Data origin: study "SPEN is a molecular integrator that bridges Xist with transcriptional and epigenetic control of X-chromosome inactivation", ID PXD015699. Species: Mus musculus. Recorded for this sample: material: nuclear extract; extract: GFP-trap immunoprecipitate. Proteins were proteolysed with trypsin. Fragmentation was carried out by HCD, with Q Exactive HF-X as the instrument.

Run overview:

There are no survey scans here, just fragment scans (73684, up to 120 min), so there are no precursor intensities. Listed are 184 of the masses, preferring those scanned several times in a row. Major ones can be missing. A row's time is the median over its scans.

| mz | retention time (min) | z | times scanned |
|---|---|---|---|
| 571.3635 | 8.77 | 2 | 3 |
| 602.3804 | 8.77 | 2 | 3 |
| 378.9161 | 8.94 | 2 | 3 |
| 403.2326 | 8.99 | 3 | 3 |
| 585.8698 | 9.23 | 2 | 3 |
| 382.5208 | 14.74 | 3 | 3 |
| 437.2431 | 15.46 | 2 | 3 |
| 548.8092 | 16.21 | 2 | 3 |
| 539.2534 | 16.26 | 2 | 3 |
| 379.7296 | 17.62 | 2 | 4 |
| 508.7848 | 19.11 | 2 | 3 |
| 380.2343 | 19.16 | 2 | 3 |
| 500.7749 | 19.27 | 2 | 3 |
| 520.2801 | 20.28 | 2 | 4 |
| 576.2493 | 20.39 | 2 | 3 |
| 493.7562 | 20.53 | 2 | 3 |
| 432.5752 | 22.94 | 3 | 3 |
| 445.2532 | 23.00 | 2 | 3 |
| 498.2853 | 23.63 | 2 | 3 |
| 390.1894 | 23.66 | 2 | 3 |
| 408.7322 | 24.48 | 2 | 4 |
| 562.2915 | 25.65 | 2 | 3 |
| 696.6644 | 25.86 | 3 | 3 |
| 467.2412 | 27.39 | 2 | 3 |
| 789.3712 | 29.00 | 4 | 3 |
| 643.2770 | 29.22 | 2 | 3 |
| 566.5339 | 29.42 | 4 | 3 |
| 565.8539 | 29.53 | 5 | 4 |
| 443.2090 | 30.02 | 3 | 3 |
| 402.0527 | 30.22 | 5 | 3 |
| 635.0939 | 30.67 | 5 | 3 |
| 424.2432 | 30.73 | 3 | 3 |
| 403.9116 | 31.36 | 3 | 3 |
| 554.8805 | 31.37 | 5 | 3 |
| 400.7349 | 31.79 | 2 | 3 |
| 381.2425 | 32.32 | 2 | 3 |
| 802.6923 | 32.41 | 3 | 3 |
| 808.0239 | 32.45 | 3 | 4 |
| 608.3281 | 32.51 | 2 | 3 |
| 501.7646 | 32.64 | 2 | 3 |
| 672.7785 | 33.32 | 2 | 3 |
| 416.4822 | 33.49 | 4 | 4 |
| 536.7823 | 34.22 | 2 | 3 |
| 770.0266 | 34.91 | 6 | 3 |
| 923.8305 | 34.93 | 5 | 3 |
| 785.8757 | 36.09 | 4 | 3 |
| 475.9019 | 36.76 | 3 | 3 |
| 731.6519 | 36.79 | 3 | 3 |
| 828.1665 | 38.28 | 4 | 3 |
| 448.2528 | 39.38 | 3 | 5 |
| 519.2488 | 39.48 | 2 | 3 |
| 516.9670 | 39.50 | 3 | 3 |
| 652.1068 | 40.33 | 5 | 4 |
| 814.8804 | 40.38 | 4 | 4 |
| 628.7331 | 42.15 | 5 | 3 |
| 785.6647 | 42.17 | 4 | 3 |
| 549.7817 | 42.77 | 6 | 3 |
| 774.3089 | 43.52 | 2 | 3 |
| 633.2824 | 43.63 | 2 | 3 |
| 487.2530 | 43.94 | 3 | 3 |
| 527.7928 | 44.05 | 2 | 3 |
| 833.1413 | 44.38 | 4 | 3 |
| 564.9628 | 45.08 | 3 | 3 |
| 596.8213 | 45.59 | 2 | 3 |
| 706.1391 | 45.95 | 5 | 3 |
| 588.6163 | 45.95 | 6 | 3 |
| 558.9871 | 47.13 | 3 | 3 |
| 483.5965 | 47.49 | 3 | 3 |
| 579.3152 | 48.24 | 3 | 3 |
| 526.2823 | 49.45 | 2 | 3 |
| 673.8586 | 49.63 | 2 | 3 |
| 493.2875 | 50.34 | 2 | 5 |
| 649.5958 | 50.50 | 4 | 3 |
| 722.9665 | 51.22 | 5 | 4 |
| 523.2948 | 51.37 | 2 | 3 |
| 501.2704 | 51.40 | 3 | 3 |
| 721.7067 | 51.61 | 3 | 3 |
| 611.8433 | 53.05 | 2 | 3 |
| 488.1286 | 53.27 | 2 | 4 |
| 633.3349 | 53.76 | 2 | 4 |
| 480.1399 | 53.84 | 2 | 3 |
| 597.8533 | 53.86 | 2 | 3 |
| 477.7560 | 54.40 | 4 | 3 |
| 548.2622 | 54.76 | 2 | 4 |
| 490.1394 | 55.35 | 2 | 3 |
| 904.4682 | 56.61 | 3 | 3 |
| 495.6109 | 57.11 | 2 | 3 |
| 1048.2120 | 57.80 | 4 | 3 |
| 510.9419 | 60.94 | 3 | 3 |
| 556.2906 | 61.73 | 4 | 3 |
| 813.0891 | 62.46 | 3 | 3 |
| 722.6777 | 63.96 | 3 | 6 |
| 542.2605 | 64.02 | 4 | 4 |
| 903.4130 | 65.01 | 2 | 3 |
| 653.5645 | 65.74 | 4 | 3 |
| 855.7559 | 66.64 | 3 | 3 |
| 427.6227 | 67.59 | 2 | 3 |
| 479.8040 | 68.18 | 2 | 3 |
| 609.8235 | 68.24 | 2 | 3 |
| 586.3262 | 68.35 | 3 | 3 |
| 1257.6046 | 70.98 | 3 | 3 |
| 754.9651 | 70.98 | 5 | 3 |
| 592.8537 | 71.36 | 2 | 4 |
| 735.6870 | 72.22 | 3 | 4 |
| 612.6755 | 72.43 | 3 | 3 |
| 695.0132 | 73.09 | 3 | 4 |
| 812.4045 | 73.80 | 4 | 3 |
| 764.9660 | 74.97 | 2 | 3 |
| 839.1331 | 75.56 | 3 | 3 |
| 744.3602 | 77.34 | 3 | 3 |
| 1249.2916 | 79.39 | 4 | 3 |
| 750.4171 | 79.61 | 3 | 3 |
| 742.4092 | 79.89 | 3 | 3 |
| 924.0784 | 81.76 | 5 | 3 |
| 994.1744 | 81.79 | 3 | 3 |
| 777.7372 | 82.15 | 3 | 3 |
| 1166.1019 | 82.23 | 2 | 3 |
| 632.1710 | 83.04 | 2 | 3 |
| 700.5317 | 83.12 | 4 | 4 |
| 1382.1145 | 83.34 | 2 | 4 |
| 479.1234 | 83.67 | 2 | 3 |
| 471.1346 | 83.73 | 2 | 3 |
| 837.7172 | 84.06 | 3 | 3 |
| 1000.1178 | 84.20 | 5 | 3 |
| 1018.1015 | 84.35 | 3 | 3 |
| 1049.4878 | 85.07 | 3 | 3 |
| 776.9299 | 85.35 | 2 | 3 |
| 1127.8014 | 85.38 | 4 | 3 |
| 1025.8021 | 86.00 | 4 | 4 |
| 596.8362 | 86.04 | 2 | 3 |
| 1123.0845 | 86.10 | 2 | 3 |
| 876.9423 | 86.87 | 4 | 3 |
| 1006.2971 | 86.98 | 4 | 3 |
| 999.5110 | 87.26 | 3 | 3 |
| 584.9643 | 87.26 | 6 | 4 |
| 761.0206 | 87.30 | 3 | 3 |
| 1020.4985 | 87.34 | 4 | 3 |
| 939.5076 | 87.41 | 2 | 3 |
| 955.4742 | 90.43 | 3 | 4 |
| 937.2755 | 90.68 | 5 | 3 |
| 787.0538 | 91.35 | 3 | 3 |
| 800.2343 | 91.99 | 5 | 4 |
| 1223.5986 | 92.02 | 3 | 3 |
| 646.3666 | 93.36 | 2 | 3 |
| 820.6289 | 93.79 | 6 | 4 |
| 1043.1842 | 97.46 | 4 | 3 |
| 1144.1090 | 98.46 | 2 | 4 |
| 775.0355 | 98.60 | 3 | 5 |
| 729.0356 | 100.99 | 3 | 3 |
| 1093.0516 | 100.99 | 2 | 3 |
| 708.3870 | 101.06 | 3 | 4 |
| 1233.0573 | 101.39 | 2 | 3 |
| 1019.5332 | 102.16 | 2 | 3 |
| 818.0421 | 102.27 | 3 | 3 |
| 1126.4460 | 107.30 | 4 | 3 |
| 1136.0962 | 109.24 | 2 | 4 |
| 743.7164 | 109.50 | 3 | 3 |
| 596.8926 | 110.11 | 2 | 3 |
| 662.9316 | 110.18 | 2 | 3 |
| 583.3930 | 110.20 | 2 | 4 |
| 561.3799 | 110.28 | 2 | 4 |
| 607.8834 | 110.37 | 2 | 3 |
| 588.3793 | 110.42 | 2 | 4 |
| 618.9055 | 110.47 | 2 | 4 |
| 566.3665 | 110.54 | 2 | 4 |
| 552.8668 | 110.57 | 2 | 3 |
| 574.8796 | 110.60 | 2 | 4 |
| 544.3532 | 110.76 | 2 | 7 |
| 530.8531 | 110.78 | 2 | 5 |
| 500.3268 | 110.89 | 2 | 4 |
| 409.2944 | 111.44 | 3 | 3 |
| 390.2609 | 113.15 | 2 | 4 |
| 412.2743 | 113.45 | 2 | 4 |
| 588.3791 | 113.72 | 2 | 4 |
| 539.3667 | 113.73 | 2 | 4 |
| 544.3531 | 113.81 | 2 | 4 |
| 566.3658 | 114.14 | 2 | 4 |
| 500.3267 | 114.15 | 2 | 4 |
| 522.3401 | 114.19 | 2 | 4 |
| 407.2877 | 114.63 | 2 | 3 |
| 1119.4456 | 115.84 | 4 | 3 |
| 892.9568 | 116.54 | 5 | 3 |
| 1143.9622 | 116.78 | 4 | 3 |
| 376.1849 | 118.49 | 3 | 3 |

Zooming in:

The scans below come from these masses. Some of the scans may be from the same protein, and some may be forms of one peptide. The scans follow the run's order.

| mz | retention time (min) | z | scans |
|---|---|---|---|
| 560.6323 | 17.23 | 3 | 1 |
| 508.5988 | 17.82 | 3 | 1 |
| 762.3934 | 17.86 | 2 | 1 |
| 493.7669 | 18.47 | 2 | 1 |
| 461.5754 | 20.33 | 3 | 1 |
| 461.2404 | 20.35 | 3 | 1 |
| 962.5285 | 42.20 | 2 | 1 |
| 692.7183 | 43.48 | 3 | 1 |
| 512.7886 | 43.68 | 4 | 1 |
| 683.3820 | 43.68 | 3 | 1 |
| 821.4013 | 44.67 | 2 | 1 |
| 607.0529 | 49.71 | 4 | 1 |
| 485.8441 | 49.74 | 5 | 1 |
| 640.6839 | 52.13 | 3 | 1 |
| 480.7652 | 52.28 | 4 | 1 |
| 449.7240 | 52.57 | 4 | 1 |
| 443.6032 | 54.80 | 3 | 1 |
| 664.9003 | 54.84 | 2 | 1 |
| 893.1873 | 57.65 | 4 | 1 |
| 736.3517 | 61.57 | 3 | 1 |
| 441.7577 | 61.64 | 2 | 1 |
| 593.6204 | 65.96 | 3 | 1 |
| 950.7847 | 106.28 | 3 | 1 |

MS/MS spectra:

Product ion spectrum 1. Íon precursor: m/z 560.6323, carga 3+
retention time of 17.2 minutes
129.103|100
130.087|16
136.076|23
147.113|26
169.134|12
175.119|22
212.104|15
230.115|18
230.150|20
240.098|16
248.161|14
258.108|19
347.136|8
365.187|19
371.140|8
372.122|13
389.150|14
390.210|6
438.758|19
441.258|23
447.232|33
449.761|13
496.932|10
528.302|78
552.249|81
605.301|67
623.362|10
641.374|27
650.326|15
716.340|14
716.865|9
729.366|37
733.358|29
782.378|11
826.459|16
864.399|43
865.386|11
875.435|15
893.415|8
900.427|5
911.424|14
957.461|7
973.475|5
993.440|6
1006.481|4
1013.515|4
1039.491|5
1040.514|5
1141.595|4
Putative IDs:
1) RVANVTKEDQPGHTK (0.99)
Source protein: Zinc finger protein 592 (Znf592, Q8BHZ4)
Peak identities:
* 129.103 = y1-H2O
* 130.087 = y1-NH3
* 147.113 = y1
* 230.150 = y2-H2O
* 248.161 = y2
* 441.258 = b4
* 449.761 = b8++
* 623.362 = b6-H2O
* 641.374 = b6
* 650.326 = y6-NH3
* 716.865 = b13++
* 782.378 = y7
* 893.415 = y8-H2O
* 911.424 = y8
* 1141.595 = b10
Looks chimeric with: QEMQSAGSQR/2 at m/z 561.25, with y1 175.119, b2 258.108, b3 389.150, y3 390.210, y4 447.232, y6 605.301, y7 733.358, y8 864.399, y9 993.440

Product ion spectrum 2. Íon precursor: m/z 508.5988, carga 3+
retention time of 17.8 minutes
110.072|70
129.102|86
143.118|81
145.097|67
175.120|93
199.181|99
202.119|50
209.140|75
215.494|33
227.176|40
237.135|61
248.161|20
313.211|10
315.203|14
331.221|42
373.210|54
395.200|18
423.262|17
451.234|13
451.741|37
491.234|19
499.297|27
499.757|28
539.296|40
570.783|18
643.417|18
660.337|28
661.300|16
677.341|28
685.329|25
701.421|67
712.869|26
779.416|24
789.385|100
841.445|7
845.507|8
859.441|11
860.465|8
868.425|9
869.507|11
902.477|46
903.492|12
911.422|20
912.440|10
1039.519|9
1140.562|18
Putative IDs:
1) VANVTKEDQPGHTK (0.99)
Source protein: Zinc finger protein 592 (Znf592, Q8BHZ4)
Peak identities:
* 110.072 = H immonium
* 129.102 = y1-H2O
* 143.118 = a2
* 248.161 = y2
* 539.296 = y5
* 570.783 = y10++
* 677.341 = y12++
* 712.869 = y13++
* 911.422 = y8
* 1039.519 = y9
* 1140.562 = y10

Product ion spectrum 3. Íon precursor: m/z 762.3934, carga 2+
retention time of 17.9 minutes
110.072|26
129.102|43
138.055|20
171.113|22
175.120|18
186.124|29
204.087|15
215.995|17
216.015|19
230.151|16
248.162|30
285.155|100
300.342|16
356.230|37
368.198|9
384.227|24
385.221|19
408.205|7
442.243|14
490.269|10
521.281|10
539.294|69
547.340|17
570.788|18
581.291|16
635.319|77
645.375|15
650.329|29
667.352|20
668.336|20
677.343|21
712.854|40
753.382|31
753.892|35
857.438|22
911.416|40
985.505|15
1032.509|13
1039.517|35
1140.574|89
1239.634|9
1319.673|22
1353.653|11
The same neutral mass as scan 2, in a different charge state and at about the same time. The peaks in common include that scan's y2, y5, y8, y9, y10, y10++, y12++ and y13++.
Putative IDs:
1) VANVTKEDQPGHTK (0.99)
Source protein: Zinc finger protein 592 (Znf592, Q8BHZ4)
Peak identities:
* 110.072 = H immonium
* 129.102 = y1-H2O
* 171.113 = b2
* 230.151 = y2-H2O
* 248.162 = y2
* 285.155 = b3
* 356.230 = a4
* 368.198 = y3-NH3
* 384.227 = b4
* 385.221 = y3
* 442.243 = y4
* 521.281 = y5-H2O
* 539.294 = y5
* 570.788 = y10++
* 650.329 = y6-NH3
* 667.352 = y6
* 668.336 = y12-H2O++
* 677.343 = y12++
* 712.854 = y13++
* 753.382 = p-H2O++
* 753.892 = p-NH3++
* 857.438 = b8
* 911.416 = y8
* 985.505 = b9
* 1039.517 = y9
* 1140.574 = y10
* 1239.634 = y11

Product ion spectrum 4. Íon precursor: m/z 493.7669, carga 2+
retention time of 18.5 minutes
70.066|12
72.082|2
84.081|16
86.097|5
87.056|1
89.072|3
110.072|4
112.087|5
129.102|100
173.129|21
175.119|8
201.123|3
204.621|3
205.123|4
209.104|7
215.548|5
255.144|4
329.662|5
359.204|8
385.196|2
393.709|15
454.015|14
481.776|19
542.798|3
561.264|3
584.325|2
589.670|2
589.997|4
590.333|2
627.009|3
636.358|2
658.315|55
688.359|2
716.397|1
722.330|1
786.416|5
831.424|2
Putative IDs:
1) SIKPSDSPR (0.50)
2) SLKPSDSPR (0.50)
The sequence fits with Ile and with Leu.
Source protein: Zinc finger protein 592 (Znf592, Q8BHZ4) (or a close relative)
Peak identities under the best match:
* 70.066 = P immonium
* 84.081 = K-NH3 immonium
* 86.097 = L/I immonium
* 112.087 = R-NH3 immonium
* 173.129 = a2
* 175.119 = y1
* 201.123 = b2
* 255.144 = y2-NH3
* 329.662 = y6++
* 359.204 = y3
* 385.196 = y7-NH3++
* 393.709 = y7++
* 561.264 = y5
* 658.315 = y6
* 786.416 = y7

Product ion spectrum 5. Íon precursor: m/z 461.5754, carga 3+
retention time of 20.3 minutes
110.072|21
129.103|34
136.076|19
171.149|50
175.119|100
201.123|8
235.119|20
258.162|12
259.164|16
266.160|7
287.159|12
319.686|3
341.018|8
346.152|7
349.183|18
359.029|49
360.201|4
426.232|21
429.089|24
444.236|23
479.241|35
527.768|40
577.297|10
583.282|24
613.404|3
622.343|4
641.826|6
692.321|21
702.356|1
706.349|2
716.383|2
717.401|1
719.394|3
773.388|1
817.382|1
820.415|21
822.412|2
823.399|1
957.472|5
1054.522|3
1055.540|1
Putative IDs:
1) VVEPHKDLDSSR as its M+1 isotope (0.99)
Source protein: Zinc finger protein 592 (Znf592, Q8BHZ4)
Peak identities:
* 110.072 = H immonium
* 171.149 = a2
* 175.119 = y1
* 235.119 = int PH
* 266.160 = int HK
* 349.183 = y3
* 479.241 = y8++
* 527.768 = y9++
* 577.297 = y5
* 583.282 = y10-H2O++
* 641.826 = y11++
* 692.321 = y6
* 706.349 = int PHKDLD
* 820.415 = y7
* 957.472 = y8
* 1054.522 = y9

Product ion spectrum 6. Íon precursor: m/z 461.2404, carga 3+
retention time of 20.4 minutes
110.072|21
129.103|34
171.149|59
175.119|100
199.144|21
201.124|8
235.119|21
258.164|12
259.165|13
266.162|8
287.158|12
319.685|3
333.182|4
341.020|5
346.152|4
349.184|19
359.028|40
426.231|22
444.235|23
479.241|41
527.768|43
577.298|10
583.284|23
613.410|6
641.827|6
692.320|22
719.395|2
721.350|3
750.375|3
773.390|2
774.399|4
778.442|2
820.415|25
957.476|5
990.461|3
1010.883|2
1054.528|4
Putative IDs:
1) VVEPHKDLDSSR (0.99)
Source protein: Zinc finger protein 592 (Znf592, Q8BHZ4)
Peak identities:
* 110.072 = H immonium
* 171.149 = a2
* 175.119 = y1
* 199.144 = b2
* 235.119 = int PH
* 266.162 = int HK
* 349.184 = y3
* 479.241 = y8++
* 527.768 = y9++
* 577.298 = y5
* 583.284 = y10-H2O++
* 641.827 = y11++
* 692.320 = y6
* 820.415 = y7
* 957.476 = y8
* 1054.528 = y9

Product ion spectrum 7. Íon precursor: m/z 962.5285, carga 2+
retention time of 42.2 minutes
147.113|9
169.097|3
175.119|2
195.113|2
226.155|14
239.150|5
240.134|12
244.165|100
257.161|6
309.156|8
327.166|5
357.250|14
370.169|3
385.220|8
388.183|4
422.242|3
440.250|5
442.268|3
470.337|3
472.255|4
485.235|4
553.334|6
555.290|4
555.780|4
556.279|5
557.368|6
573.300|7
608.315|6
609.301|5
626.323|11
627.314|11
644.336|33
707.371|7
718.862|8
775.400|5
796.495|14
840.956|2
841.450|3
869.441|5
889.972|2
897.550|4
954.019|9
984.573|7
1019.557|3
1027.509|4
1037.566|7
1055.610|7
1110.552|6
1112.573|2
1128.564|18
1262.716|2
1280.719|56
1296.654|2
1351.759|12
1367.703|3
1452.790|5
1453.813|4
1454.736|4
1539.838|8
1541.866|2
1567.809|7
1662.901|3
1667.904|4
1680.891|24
Putative IDs:
1) KQQSTAPQASTPAASLLPK (0.99)
Source protein: Zinc finger protein 592 (Znf592, Q8BHZ4)
Peak identities:
* 147.113 = y1
* 169.097 = int AP
* 226.155 = y2-H2O
* 239.150 = b2-H2O
* 240.134 = b2-NH3
* 244.165 = y2
* 257.161 = b2
* 327.166 = int PAAS
* 357.250 = y3
* 385.220 = b3
* 388.183 = int QSTA
* 440.250 = int PAASL
* 470.337 = y4
* 472.255 = b4
* 485.235 = int PQAST
* 553.334 = int PAASLL
* 555.290 = b5-H2O
* 555.780 = b11-H2O++
* 557.368 = y5
* 573.300 = b5
* 626.323 = b6-H2O
* 627.314 = b6-NH3
* 644.336 = b6
* 718.862 = b15-H2O++
* 775.400 = b16-H2O++
* 796.495 = y8
* 840.956 = b17++
* 841.450 = a8
* 869.441 = b8
* 889.972 = y18-NH3++
* 954.019 = p-NH3++
* 984.573 = y10
* 1027.509 = b10
* 1055.610 = y11
* 1110.552 = b11-H2O
* 1128.564 = b11
* 1262.716 = y13-H2O
* 1280.719 = y13
* 1296.654 = b13
* 1351.759 = y14
* 1367.703 = b14
* 1454.736 = b15
* 1539.838 = y16
* 1567.809 = b16
* 1667.904 = y17
* 1680.891 = b17

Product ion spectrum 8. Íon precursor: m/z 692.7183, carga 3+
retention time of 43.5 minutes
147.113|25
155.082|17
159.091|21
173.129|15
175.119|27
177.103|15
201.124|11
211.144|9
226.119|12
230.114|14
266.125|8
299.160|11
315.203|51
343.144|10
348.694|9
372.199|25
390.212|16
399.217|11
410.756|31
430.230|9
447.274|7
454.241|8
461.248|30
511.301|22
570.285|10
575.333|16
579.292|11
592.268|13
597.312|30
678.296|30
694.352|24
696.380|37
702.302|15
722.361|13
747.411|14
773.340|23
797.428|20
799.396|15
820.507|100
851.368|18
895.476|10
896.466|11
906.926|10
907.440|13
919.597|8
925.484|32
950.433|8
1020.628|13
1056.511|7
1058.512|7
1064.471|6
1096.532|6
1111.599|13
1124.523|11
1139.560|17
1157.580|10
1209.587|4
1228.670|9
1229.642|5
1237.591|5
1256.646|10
Putative IDs:
1) RSQPQVTQMTVPLVHQVK (0.99)
Source protein: Zinc finger protein 592 (Znf592, Q8BHZ4)
Peak identities:
* 147.113 = y1
* 173.129 = int VT-CO
* 201.124 = int VT
* 211.144 = int PL
* 226.119 = int QP
* 230.114 = int TQ
* 266.125 = int HQ
* 299.160 = b5++
* 348.694 = b6++
* 372.199 = b3
* 390.212 = b7-H2O++
* 399.217 = b7++
* 410.756 = y7++
* 447.274 = int PLVH
* 454.241 = b8-H2O++
* 511.301 = y4
* 570.285 = b10-H2O++
* 575.333 = int PLVHQ
* 579.292 = b10++
* 597.312 = b5
* 696.380 = b6
* 797.428 = b7
* 820.507 = y7
* 925.484 = b8
* 1020.628 = y9
* 1139.560 = b10-H2O
* 1157.580 = b10
* 1256.646 = b11

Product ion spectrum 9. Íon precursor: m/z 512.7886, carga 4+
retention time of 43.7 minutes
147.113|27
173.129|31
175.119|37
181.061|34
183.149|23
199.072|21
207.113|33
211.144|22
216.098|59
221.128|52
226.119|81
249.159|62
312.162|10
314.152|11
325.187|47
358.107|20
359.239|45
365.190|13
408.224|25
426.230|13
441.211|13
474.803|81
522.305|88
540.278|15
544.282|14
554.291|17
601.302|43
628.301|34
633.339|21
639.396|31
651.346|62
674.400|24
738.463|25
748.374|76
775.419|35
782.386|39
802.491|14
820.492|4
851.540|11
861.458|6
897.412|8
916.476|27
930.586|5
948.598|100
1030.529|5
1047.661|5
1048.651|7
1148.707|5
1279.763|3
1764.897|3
Putative IDs:
1) SQPQVTQMTVPLVHQVKK (0.99)
Source protein: Zinc finger protein 592 (Znf592, Q8BHZ4)
Peak identities:
* 147.113 = y1
* 199.072 = b2-NH3
* 216.098 = b2
* 325.187 = int PQV
* 365.190 = int VHQ
* 441.211 = b4
* 474.803 = y8++
* 540.278 = b5
* 554.291 = int PQVTQ
* 639.396 = y5
* 674.400 = int PLVHQV
* 738.463 = y6
* 851.540 = y7
* 948.598 = y8
* 1047.661 = y9
* 1148.707 = y10
* 1279.763 = y11
Looks chimeric with: EDMEYALR/2 at m/z 513.73, with y1 175.119, y3 359.239, y4 522.305, y5 651.346, y6 782.386, y7 897.412

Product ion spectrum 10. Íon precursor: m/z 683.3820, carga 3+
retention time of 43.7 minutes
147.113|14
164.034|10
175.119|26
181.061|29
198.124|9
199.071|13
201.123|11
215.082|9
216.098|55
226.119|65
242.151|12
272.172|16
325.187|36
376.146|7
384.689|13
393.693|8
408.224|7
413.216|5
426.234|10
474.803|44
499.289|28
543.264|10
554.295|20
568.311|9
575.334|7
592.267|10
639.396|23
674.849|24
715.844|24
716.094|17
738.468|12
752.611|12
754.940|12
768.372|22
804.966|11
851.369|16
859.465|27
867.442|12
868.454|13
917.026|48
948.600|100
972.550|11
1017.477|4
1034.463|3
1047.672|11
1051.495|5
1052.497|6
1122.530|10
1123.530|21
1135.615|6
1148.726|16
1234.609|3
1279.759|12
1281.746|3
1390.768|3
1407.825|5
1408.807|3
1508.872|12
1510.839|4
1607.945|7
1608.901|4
The same neutral mass as scan 9, at another charge and at about the same time. The peaks in common include that scan's y1, y5, y6, y8, y8++, y9, y10 and y11.
Putative IDs:
1) SQPQVTQMTVPLVHQVKK (0.99)
Source protein: Zinc finger protein 592 (Znf592, Q8BHZ4)
Peak identities:
* 147.113 = y1
* 199.071 = b2-NH3
* 216.098 = b2
* 325.187 = int PQV
* 426.234 = int PQVT
* 474.803 = y8++
* 554.295 = int PQVTQ
* 575.334 = int PLVHQ
* 639.396 = y5
* 738.468 = y6
* 754.940 = y13++
* 917.026 = y16++
* 948.600 = y8
* 972.550 = y17-NH3++
* 1047.672 = y9
* 1148.726 = y10
* 1279.759 = y11
* 1390.768 = y12-NH3
* 1407.825 = y12
* 1508.872 = y13
* 1607.945 = y14

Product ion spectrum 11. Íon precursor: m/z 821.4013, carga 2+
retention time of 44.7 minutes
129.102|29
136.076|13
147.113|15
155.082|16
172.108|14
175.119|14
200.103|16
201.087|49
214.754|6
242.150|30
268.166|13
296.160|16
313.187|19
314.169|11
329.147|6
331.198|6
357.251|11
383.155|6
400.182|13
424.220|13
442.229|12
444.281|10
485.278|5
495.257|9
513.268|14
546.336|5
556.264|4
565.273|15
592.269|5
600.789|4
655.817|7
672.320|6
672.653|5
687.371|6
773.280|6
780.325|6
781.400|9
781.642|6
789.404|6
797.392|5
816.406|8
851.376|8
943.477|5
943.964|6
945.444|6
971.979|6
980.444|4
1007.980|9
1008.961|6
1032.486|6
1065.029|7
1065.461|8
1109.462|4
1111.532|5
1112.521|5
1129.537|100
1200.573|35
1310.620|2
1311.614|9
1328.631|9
Putative IDs:
1) EAIQAPSEENESPLK (0.99)
Source protein: Zinc finger protein 592 (Znf592, Q8BHZ4)
Peak identities:
* 129.102 = y1-H2O
* 147.113 = y1
* 172.108 = int QA-CO
* 200.103 = int QA
* 201.087 = b2
* 242.150 = int IQ
* 296.160 = b3-H2O
* 313.187 = int AIQ
* 314.169 = b3
* 357.251 = y3
* 424.220 = b4-H2O
* 442.229 = b4
* 444.281 = y4
* 495.257 = b5-H2O
* 513.268 = b5
* 556.264 = y10-H2O++
* 565.273 = y10++
* 600.789 = y11++
* 655.817 = y12-H2O++
* 687.371 = y6
* 816.406 = y7
* 945.444 = y8
* 1032.486 = y9
* 1111.532 = y10-H2O
* 1112.521 = y10-NH3
* 1129.537 = y10
* 1200.573 = y11
* 1310.620 = y12-H2O
* 1311.614 = y12-NH3
* 1328.631 = y12

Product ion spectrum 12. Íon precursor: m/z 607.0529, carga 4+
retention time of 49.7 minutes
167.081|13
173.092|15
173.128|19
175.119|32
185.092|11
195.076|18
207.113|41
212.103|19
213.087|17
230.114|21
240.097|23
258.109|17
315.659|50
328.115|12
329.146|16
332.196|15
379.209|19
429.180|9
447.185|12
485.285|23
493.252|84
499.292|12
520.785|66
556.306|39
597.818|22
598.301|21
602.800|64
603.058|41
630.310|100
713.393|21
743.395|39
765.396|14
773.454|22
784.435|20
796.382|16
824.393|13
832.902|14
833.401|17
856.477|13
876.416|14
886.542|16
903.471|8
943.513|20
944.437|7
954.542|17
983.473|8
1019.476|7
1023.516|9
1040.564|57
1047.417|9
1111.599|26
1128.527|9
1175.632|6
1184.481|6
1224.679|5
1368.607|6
Putative IDs:
1) QESFEAEKDHIAPSLLHNGFR (0.99)
Source protein: Zinc finger protein 592 (Znf592, Q8BHZ4)
Peak identities:
* 167.081 = int PS-H2O
* 175.119 = y1
* 185.092 = int PS
* 230.114 = a2
* 240.097 = b2-H2O
* 258.109 = b2
* 315.659 = y5++
* 328.115 = b3-NH3
* 379.209 = y3
* 493.252 = y4
* 520.785 = y9++
* 556.306 = y10++
* 602.800 = p-NH3++++
* 630.310 = y5
* 743.395 = y6
* 832.902 = b15-H2O++
* 833.401 = b15-H2O++ isotope
* 856.477 = y7
* 943.513 = y8
* 1040.564 = y9
* 1111.599 = y10
* 1184.481 = b10-NH3
* 1224.679 = y11
* 1368.607 = b12-NH3

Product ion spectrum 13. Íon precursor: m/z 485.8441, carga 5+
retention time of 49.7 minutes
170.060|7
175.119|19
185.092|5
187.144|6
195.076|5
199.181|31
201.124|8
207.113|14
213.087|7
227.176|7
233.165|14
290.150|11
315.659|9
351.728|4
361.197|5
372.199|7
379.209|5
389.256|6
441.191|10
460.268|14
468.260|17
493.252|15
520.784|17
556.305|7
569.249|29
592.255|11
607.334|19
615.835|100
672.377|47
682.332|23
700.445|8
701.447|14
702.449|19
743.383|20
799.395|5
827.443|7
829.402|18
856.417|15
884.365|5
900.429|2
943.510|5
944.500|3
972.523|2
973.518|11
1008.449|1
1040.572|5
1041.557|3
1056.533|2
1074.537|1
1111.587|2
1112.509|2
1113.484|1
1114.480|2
The same neutral mass as scan 12, in a different charge state and at about the same time. Recurring here: that scan's y3, y4, y5++, y8, y9, y9++, y10 and y10++.
Putative IDs:
1) QESFEAEKDHIAPSLLHNGFR (0.90)
Source protein: Zinc finger protein 592 (Znf592, Q8BHZ4)
Peak identities:
* 175.119 = y1
* 315.659 = y5++
* 361.197 = y3-H2O
* 372.199 = y6++
* 379.209 = y3
* 493.252 = y4
* 520.784 = y9++
* 556.305 = y10++
* 592.255 = b10-H2O++
* 672.377 = y12-H2O++
* 943.510 = y8
* 1040.572 = y9
* 1111.587 = y10
Looks chimeric with: AAFLQYCR/2 at m/z 486.24, with b3 290.150, y3 441.191, y4 569.249, y5 682.332, y6 829.402

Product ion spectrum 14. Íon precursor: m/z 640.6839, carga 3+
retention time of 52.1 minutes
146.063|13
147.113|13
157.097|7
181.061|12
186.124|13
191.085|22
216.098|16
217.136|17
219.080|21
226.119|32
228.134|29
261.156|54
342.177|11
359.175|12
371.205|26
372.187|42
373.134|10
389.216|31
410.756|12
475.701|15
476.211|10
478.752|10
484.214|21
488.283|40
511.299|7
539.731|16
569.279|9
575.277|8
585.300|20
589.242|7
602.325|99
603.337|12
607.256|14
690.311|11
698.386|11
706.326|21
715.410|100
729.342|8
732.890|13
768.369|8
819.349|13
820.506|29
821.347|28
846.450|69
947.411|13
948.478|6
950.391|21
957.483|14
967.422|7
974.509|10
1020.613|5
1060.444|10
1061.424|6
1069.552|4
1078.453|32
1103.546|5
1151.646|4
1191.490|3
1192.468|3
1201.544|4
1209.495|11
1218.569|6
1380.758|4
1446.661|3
Relative to scan 10, the neutral mass is about 128.09 Da lighter. The peaks in common include scan 10's b2 and y1. Shifted by that mass, divided by the ion's charge: that scan's y5 to 511.299 (y4 here), y8 to 820.506 (y7 here), y8++ to 410.756 (y7++ here), y10 to 1020.613 (y9 here), y11 to 1151.646 (y10 here).
Putative IDs:
1) SQPQVTQMTVPLVHQVK (0.90)
Source protein: Zinc finger protein 592 (Znf592, Q8BHZ4)
Peak identities:
* 147.113 = y1
* 216.098 = b2
* 410.756 = y7++
* 511.299 = y4
* 820.506 = y7
* 1020.613 = y9
* 1151.646 = y10
* 1380.758 = y12

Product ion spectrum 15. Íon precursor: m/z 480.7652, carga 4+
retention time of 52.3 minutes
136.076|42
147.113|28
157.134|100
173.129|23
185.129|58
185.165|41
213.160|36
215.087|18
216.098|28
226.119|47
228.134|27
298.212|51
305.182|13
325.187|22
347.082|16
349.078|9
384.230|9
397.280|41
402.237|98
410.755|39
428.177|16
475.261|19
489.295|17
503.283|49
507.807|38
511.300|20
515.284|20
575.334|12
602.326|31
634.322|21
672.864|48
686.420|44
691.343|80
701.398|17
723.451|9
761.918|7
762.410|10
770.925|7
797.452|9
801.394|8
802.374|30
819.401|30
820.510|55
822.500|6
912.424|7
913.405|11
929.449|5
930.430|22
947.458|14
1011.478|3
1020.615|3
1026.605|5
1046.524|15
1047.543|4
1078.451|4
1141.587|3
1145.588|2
The same neutral mass as scan 14, at another charge and at about the same time. Shared peaks include scan 14's b2, y1, y4, y7, y7++ and y9.
Putative IDs:
1) SQPQVTQMTVPLVHQVK (0.90)
Source protein: Zinc finger protein 592 (Znf592, Q8BHZ4)
Peak identities:
* 147.113 = y1
* 216.098 = b2
* 402.237 = y7-NH3++
* 410.755 = y7++
* 511.300 = y4
* 723.451 = y6
* 820.510 = y7
* 1020.615 = y9
Looks chimeric with: ALIVVQQGMTPSAK/3 at m/z 481.61, with b2 185.129, b3 298.212, y3 305.182, b4 397.280, y5 503.283, y6 634.322, y7 691.343, y8 819.401, y9 947.458, y10 1046.524

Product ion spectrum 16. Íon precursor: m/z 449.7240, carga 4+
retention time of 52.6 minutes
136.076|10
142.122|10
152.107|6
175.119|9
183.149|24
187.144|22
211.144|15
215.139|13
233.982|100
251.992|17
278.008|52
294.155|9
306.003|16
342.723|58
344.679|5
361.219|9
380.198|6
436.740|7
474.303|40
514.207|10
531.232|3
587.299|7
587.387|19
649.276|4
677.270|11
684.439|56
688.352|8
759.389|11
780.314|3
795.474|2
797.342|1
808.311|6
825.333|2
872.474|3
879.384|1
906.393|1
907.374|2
Putative IDs:
1) QMRDYMVLATHFQR (0.99)
Source protein: Zinc finger protein 592 (Znf592, Q8BHZ4)
Peak identities:
* 136.076 = Y immonium
* 175.119 = y1
* 294.155 = y4++
* 344.679 = y5++
* 380.198 = y6++
* 436.740 = y7++
* 514.207 = b4-NH3
* 531.232 = b4
* 587.299 = y4
* 677.270 = b5-NH3
* 688.352 = y5
* 759.389 = y6
* 797.342 = a6
* 808.311 = b6-NH3
* 825.333 = b6
* 872.474 = y7
* 906.393 = b7-H2O
* 907.374 = b7-NH3
Looks chimeric with: LTPLLSVR/2 at m/z 449.79, with b2 215.139, y3 361.219, y4 474.303, y5 587.387, y6 684.439

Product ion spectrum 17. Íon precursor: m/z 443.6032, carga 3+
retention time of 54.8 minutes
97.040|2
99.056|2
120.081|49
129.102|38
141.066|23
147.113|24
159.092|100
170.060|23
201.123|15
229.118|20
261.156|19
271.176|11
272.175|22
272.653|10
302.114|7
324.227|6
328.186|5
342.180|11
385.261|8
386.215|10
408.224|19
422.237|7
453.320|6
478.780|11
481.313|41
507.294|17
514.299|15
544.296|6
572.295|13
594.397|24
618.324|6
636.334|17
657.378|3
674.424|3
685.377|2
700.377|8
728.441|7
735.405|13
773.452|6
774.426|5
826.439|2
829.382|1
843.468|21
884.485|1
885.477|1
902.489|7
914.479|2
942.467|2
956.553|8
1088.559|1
Putative IDs:
1) KAAPLIVEVFNK (0.99)
Source protein: Zinc finger protein 592 (Znf592, Q8BHZ4)
Peak identities:
* 120.081 = F immonium
* 129.102 = y1-H2O
* 147.113 = y1
* 261.156 = y2
* 271.176 = b3
* 324.227 = int PLI
* 328.186 = int VEV
* 408.224 = y3
* 453.320 = a5
* 481.313 = b5
* 507.294 = y4
* 594.397 = b6
* 618.324 = y5-H2O
* 636.334 = y5
* 735.405 = y6
Looks chimeric with: RQTWLWEEDRILK/4 at m/z 443.99, with b3 386.215, b4 572.295, b5 685.377, y6 773.452, y7 902.489

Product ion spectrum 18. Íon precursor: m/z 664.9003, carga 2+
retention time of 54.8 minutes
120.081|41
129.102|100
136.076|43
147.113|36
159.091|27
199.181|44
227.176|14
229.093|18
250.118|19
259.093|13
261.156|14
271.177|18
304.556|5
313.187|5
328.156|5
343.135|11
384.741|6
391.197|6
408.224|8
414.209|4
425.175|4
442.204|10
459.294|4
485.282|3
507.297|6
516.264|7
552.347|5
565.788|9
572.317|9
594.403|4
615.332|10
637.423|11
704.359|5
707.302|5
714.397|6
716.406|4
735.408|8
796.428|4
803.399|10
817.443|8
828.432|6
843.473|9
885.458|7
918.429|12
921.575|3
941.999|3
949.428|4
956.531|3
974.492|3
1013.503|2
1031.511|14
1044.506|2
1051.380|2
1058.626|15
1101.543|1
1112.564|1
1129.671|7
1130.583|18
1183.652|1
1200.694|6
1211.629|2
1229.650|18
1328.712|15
The same neutral mass as scan 17, at another charge and at about the same time. The peaks in common include that scan's b3, b6, y1, y2, y3, y4 and y6.
Putative IDs:
1) KAAPLIVEVFNK (0.99)
Source protein: Zinc finger protein 592 (Znf592, Q8BHZ4)
Peak identities:
* 120.081 = F immonium
* 129.102 = y1-H2O
* 147.113 = y1
* 261.156 = y2
* 271.177 = b3
* 391.197 = y3-NH3
* 408.224 = y3
* 507.297 = y4
* 594.403 = b6
* 735.408 = y6
* 921.575 = b9
* 1058.626 = y9
* 1129.671 = y10
* 1183.652 = y11-NH3
* 1200.694 = y11

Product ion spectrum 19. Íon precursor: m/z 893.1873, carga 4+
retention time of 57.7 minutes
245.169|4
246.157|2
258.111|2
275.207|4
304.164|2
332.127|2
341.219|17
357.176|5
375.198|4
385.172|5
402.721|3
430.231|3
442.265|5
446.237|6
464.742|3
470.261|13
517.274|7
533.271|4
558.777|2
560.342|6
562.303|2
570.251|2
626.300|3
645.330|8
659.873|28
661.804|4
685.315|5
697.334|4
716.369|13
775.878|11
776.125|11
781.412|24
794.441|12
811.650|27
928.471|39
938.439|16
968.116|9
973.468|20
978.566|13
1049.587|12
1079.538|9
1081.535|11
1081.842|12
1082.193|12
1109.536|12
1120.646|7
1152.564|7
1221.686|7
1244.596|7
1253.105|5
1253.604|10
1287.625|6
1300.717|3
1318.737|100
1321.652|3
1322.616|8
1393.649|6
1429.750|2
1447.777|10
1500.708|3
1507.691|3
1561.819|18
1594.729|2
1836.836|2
Putative IDs:
1) VVEPHKDLDSSRFFGEALEFNSHPSNSIGEPK (0.90)
Source protein: Zinc finger protein 592 (Znf592, Q8BHZ4)
Peak identities:
* 430.231 = y4
* 464.742 = y9++
* 517.274 = b9++
* 533.271 = y10++
* 562.303 = b5
* 928.471 = y9
* 1081.535 = y29+++
* 1109.536 = b30+++
* 1152.564 = y11
* 1244.596 = b22-NH3++
* 1253.105 = b22++
* 1253.604 = b22++ isotope
* 1321.652 = b23++

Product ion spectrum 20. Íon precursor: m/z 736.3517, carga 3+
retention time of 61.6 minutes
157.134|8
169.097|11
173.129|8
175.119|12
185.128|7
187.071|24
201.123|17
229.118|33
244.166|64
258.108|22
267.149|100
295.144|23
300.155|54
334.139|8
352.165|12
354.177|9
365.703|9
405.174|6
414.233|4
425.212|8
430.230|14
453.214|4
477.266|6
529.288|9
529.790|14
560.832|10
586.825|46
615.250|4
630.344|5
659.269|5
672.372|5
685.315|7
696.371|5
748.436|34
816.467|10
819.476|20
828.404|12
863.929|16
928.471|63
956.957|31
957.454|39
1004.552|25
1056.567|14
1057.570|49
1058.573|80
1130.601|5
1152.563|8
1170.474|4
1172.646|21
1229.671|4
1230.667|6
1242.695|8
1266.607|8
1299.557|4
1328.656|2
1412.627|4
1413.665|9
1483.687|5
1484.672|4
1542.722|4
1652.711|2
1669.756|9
Compared with scan 19, the neutral mass is about 1362.69 Da lighter. The peaks in common include scan 19's y4, y9 and y11.
Putative IDs:
1) FFGEALEFNSHPSNSIGEPK (0.99)
Source protein: Zinc finger protein 592 (Znf592, Q8BHZ4)
Peak identities:
* 244.166 = y2
* 258.108 = int GEA
* 267.149 = a2
* 295.144 = b2
* 334.139 = int FGE
* 352.165 = b3
* 405.174 = int FGEA
* 430.230 = y4
* 630.344 = y6
* 828.404 = y15++
* 863.929 = y16++
* 928.471 = y9
* 956.957 = y18++
* 957.454 = y18++ isotope
* 1152.563 = y11
* 1266.607 = y12
* 1413.665 = y13
* 1542.722 = y14
Looks chimeric with: EGLPAGQAPSLLYR/2 at m/z 736.40, with y1 175.119, b2 187.071, b3 300.155, y6 748.436, y7 819.476, y9 1004.552, y11 1172.646

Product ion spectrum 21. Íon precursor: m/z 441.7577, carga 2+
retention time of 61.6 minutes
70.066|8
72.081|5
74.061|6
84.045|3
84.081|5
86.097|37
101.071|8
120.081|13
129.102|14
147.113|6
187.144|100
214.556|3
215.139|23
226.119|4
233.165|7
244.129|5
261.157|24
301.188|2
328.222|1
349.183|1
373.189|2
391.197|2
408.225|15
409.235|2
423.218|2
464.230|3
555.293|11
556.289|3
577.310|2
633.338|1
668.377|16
Putative IDs:
1) TLLFFNK (0.99)
Source protein: Zinc finger protein 592 (Znf592, Q8BHZ4)
Peak identities:
* 74.061 = a1
* 84.081 = K-NH3 immonium
* 86.097 = L/I immonium
* 120.081 = F immonium
* 129.102 = y1-H2O
* 147.113 = y1
* 187.144 = a2
* 215.139 = b2
* 244.129 = y2-NH3
* 261.157 = y2
* 328.222 = b3
* 391.197 = y3-NH3
* 408.225 = y3
* 555.293 = y4
* 668.377 = y5

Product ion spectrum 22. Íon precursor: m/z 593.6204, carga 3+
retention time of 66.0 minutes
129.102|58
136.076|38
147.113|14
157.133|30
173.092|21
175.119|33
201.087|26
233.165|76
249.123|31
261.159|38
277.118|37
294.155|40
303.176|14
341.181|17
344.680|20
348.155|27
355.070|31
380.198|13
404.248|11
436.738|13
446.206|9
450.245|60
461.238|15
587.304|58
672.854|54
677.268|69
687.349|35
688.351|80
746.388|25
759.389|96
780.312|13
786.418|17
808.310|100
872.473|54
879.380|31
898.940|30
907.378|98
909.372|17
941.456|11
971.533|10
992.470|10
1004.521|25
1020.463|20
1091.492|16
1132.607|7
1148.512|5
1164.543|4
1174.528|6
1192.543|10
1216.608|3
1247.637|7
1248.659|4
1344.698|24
Relative to scan 16, the neutral mass is about 17.03 Da lighter. Shared peaks include scan 16's y4, y4++, y5, y5++, y6, y6++, y7 and y7++. Moved by the same mass: that scan's b6 to 808.310.
Putative IDs:
1) [-17.0265]-QMRDYMVLATHFQR (0.99)
Source protein: Zinc finger protein 592 (Znf592, Q8BHZ4)
Peak identities:
* 136.076 = Y immonium
* 173.092 = int AT
* 175.119 = y1
* 294.155 = y4++
* 303.176 = y2
* 344.680 = y5++
* 380.198 = y6++
* 436.738 = y7++
* 450.245 = y3
* 587.304 = y4
* 677.268 = b5
* 688.351 = y5
* 759.389 = y6
* 780.312 = a6
* 808.310 = b6
* 872.473 = y7
* 879.380 = a7
* 907.378 = b7
* 971.533 = y8
* 992.470 = a8
* 1020.463 = b8
* 1091.492 = b9
* 1174.528 = b10-H2O
* 1192.543 = b10
* 1247.637 = y10-H2O

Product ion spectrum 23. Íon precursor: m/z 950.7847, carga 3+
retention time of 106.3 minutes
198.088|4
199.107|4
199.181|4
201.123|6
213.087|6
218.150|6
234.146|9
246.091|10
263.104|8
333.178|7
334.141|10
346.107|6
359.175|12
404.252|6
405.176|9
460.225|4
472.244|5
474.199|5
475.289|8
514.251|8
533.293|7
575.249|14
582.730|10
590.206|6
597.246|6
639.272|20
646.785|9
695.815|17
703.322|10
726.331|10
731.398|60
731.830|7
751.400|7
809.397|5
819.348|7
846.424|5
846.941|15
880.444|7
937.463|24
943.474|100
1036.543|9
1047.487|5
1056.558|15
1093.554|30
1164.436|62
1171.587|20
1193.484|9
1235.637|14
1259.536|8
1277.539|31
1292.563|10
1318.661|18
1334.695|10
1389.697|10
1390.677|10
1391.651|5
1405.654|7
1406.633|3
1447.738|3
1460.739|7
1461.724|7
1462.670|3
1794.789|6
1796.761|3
Putative IDs:
1) [+42.0106]-GDMKTPDFDDLLAAFDIPDPTSLDAK (0.99)
Source protein: Zinc finger protein 592 (Znf592, Q8BHZ4)
Peak identities:
* 199.107 = int TP
* 201.123 = y2-NH3
* 213.087 = int PD
* 218.150 = y2
* 263.104 = int DF
* 333.178 = y3
* 334.141 = int AFD
* 346.107 = b3
* 405.176 = int AAFD
* 472.244 = y9++
* 474.199 = b4
* 514.251 = int PTSLD
* 533.293 = y5
* 575.249 = b5
* 582.730 = b10++
* 639.272 = b11++
* 695.815 = b12++
* 731.398 = y7
* 846.424 = y8
* 943.474 = y9
* 1056.558 = y10
* 1171.587 = y11
* 1259.536 = b11-H2O
* 1277.539 = b11
* 1318.661 = y12
* 1389.697 = y13
* 1460.739 = y14
* 1794.789 = b16

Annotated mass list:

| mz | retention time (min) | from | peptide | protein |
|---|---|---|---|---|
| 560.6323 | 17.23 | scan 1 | RVANVTKEDQPGHTK | Znf592 |
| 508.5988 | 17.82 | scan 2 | VANVTKEDQPGHTK | Znf592 |
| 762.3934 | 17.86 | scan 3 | VANVTKEDQPGHTK | Znf592 |
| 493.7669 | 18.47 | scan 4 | SIKPSDSPR (I or L uncertain) | Znf592 (or a close relative) |
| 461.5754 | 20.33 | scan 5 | VVEPHKDLDSSR as its M+1 isotope | Znf592 |
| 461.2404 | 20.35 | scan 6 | VVEPHKDLDSSR | Znf592 |
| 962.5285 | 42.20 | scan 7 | KQQSTAPQASTPAASLLPK | Znf592 |
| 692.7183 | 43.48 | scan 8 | RSQPQVTQMTVPLVHQVK | Znf592 |
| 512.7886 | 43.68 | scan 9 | SQPQVTQMTVPLVHQVKK | Znf592 |
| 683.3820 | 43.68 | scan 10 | SQPQVTQMTVPLVHQVKK | Znf592 |
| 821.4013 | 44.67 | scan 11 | EAIQAPSEENESPLK | Znf592 |
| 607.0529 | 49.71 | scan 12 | QESFEAEKDHIAPSLLHNGFR | Znf592 |
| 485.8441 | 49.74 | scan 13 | QESFEAEKDHIAPSLLHNGFR | Znf592 |
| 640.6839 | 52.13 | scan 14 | SQPQVTQMTVPLVHQVK | Znf592 |
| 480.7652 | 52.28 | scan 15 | SQPQVTQMTVPLVHQVK | Znf592 |
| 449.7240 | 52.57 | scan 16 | QMRDYMVLATHFQR | Znf592 |
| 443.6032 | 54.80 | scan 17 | KAAPLIVEVFNK | Znf592 |
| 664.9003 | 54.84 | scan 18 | KAAPLIVEVFNK | Znf592 |
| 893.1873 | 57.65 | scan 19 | VVEPHKDLDSSRFFGEALEFNSHPSNSIGEPK | Znf592 |
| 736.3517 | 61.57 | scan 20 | FFGEALEFNSHPSNSIGEPK | Znf592 |
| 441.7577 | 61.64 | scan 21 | TLLFFNK | Znf592 |
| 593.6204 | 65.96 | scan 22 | [-17.0265]-QMRDYMVLATHFQR | Znf592 |
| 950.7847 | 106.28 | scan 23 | [+42.0106]-GDMKTPDFDDLLAAFDIPDPTSLDAK | Znf592 |

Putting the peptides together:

- Scans 1, 2, 3, 4, 5, 6, 7, 8, 9, 10, 11, 12, 13, 14, 15, 16, 17, 18, 19, 20, 21, 22 and 23: 16 peptides of Zinc finger protein 592 (Znf592, Q8BHZ4). These scans cover residues 2-42, 76-96, 223-254, 293-307, 340-348, 483-501, 528-557, 623-629 and 719-732 of its 1262 residues. 1 of the peptides could also come from a close relative.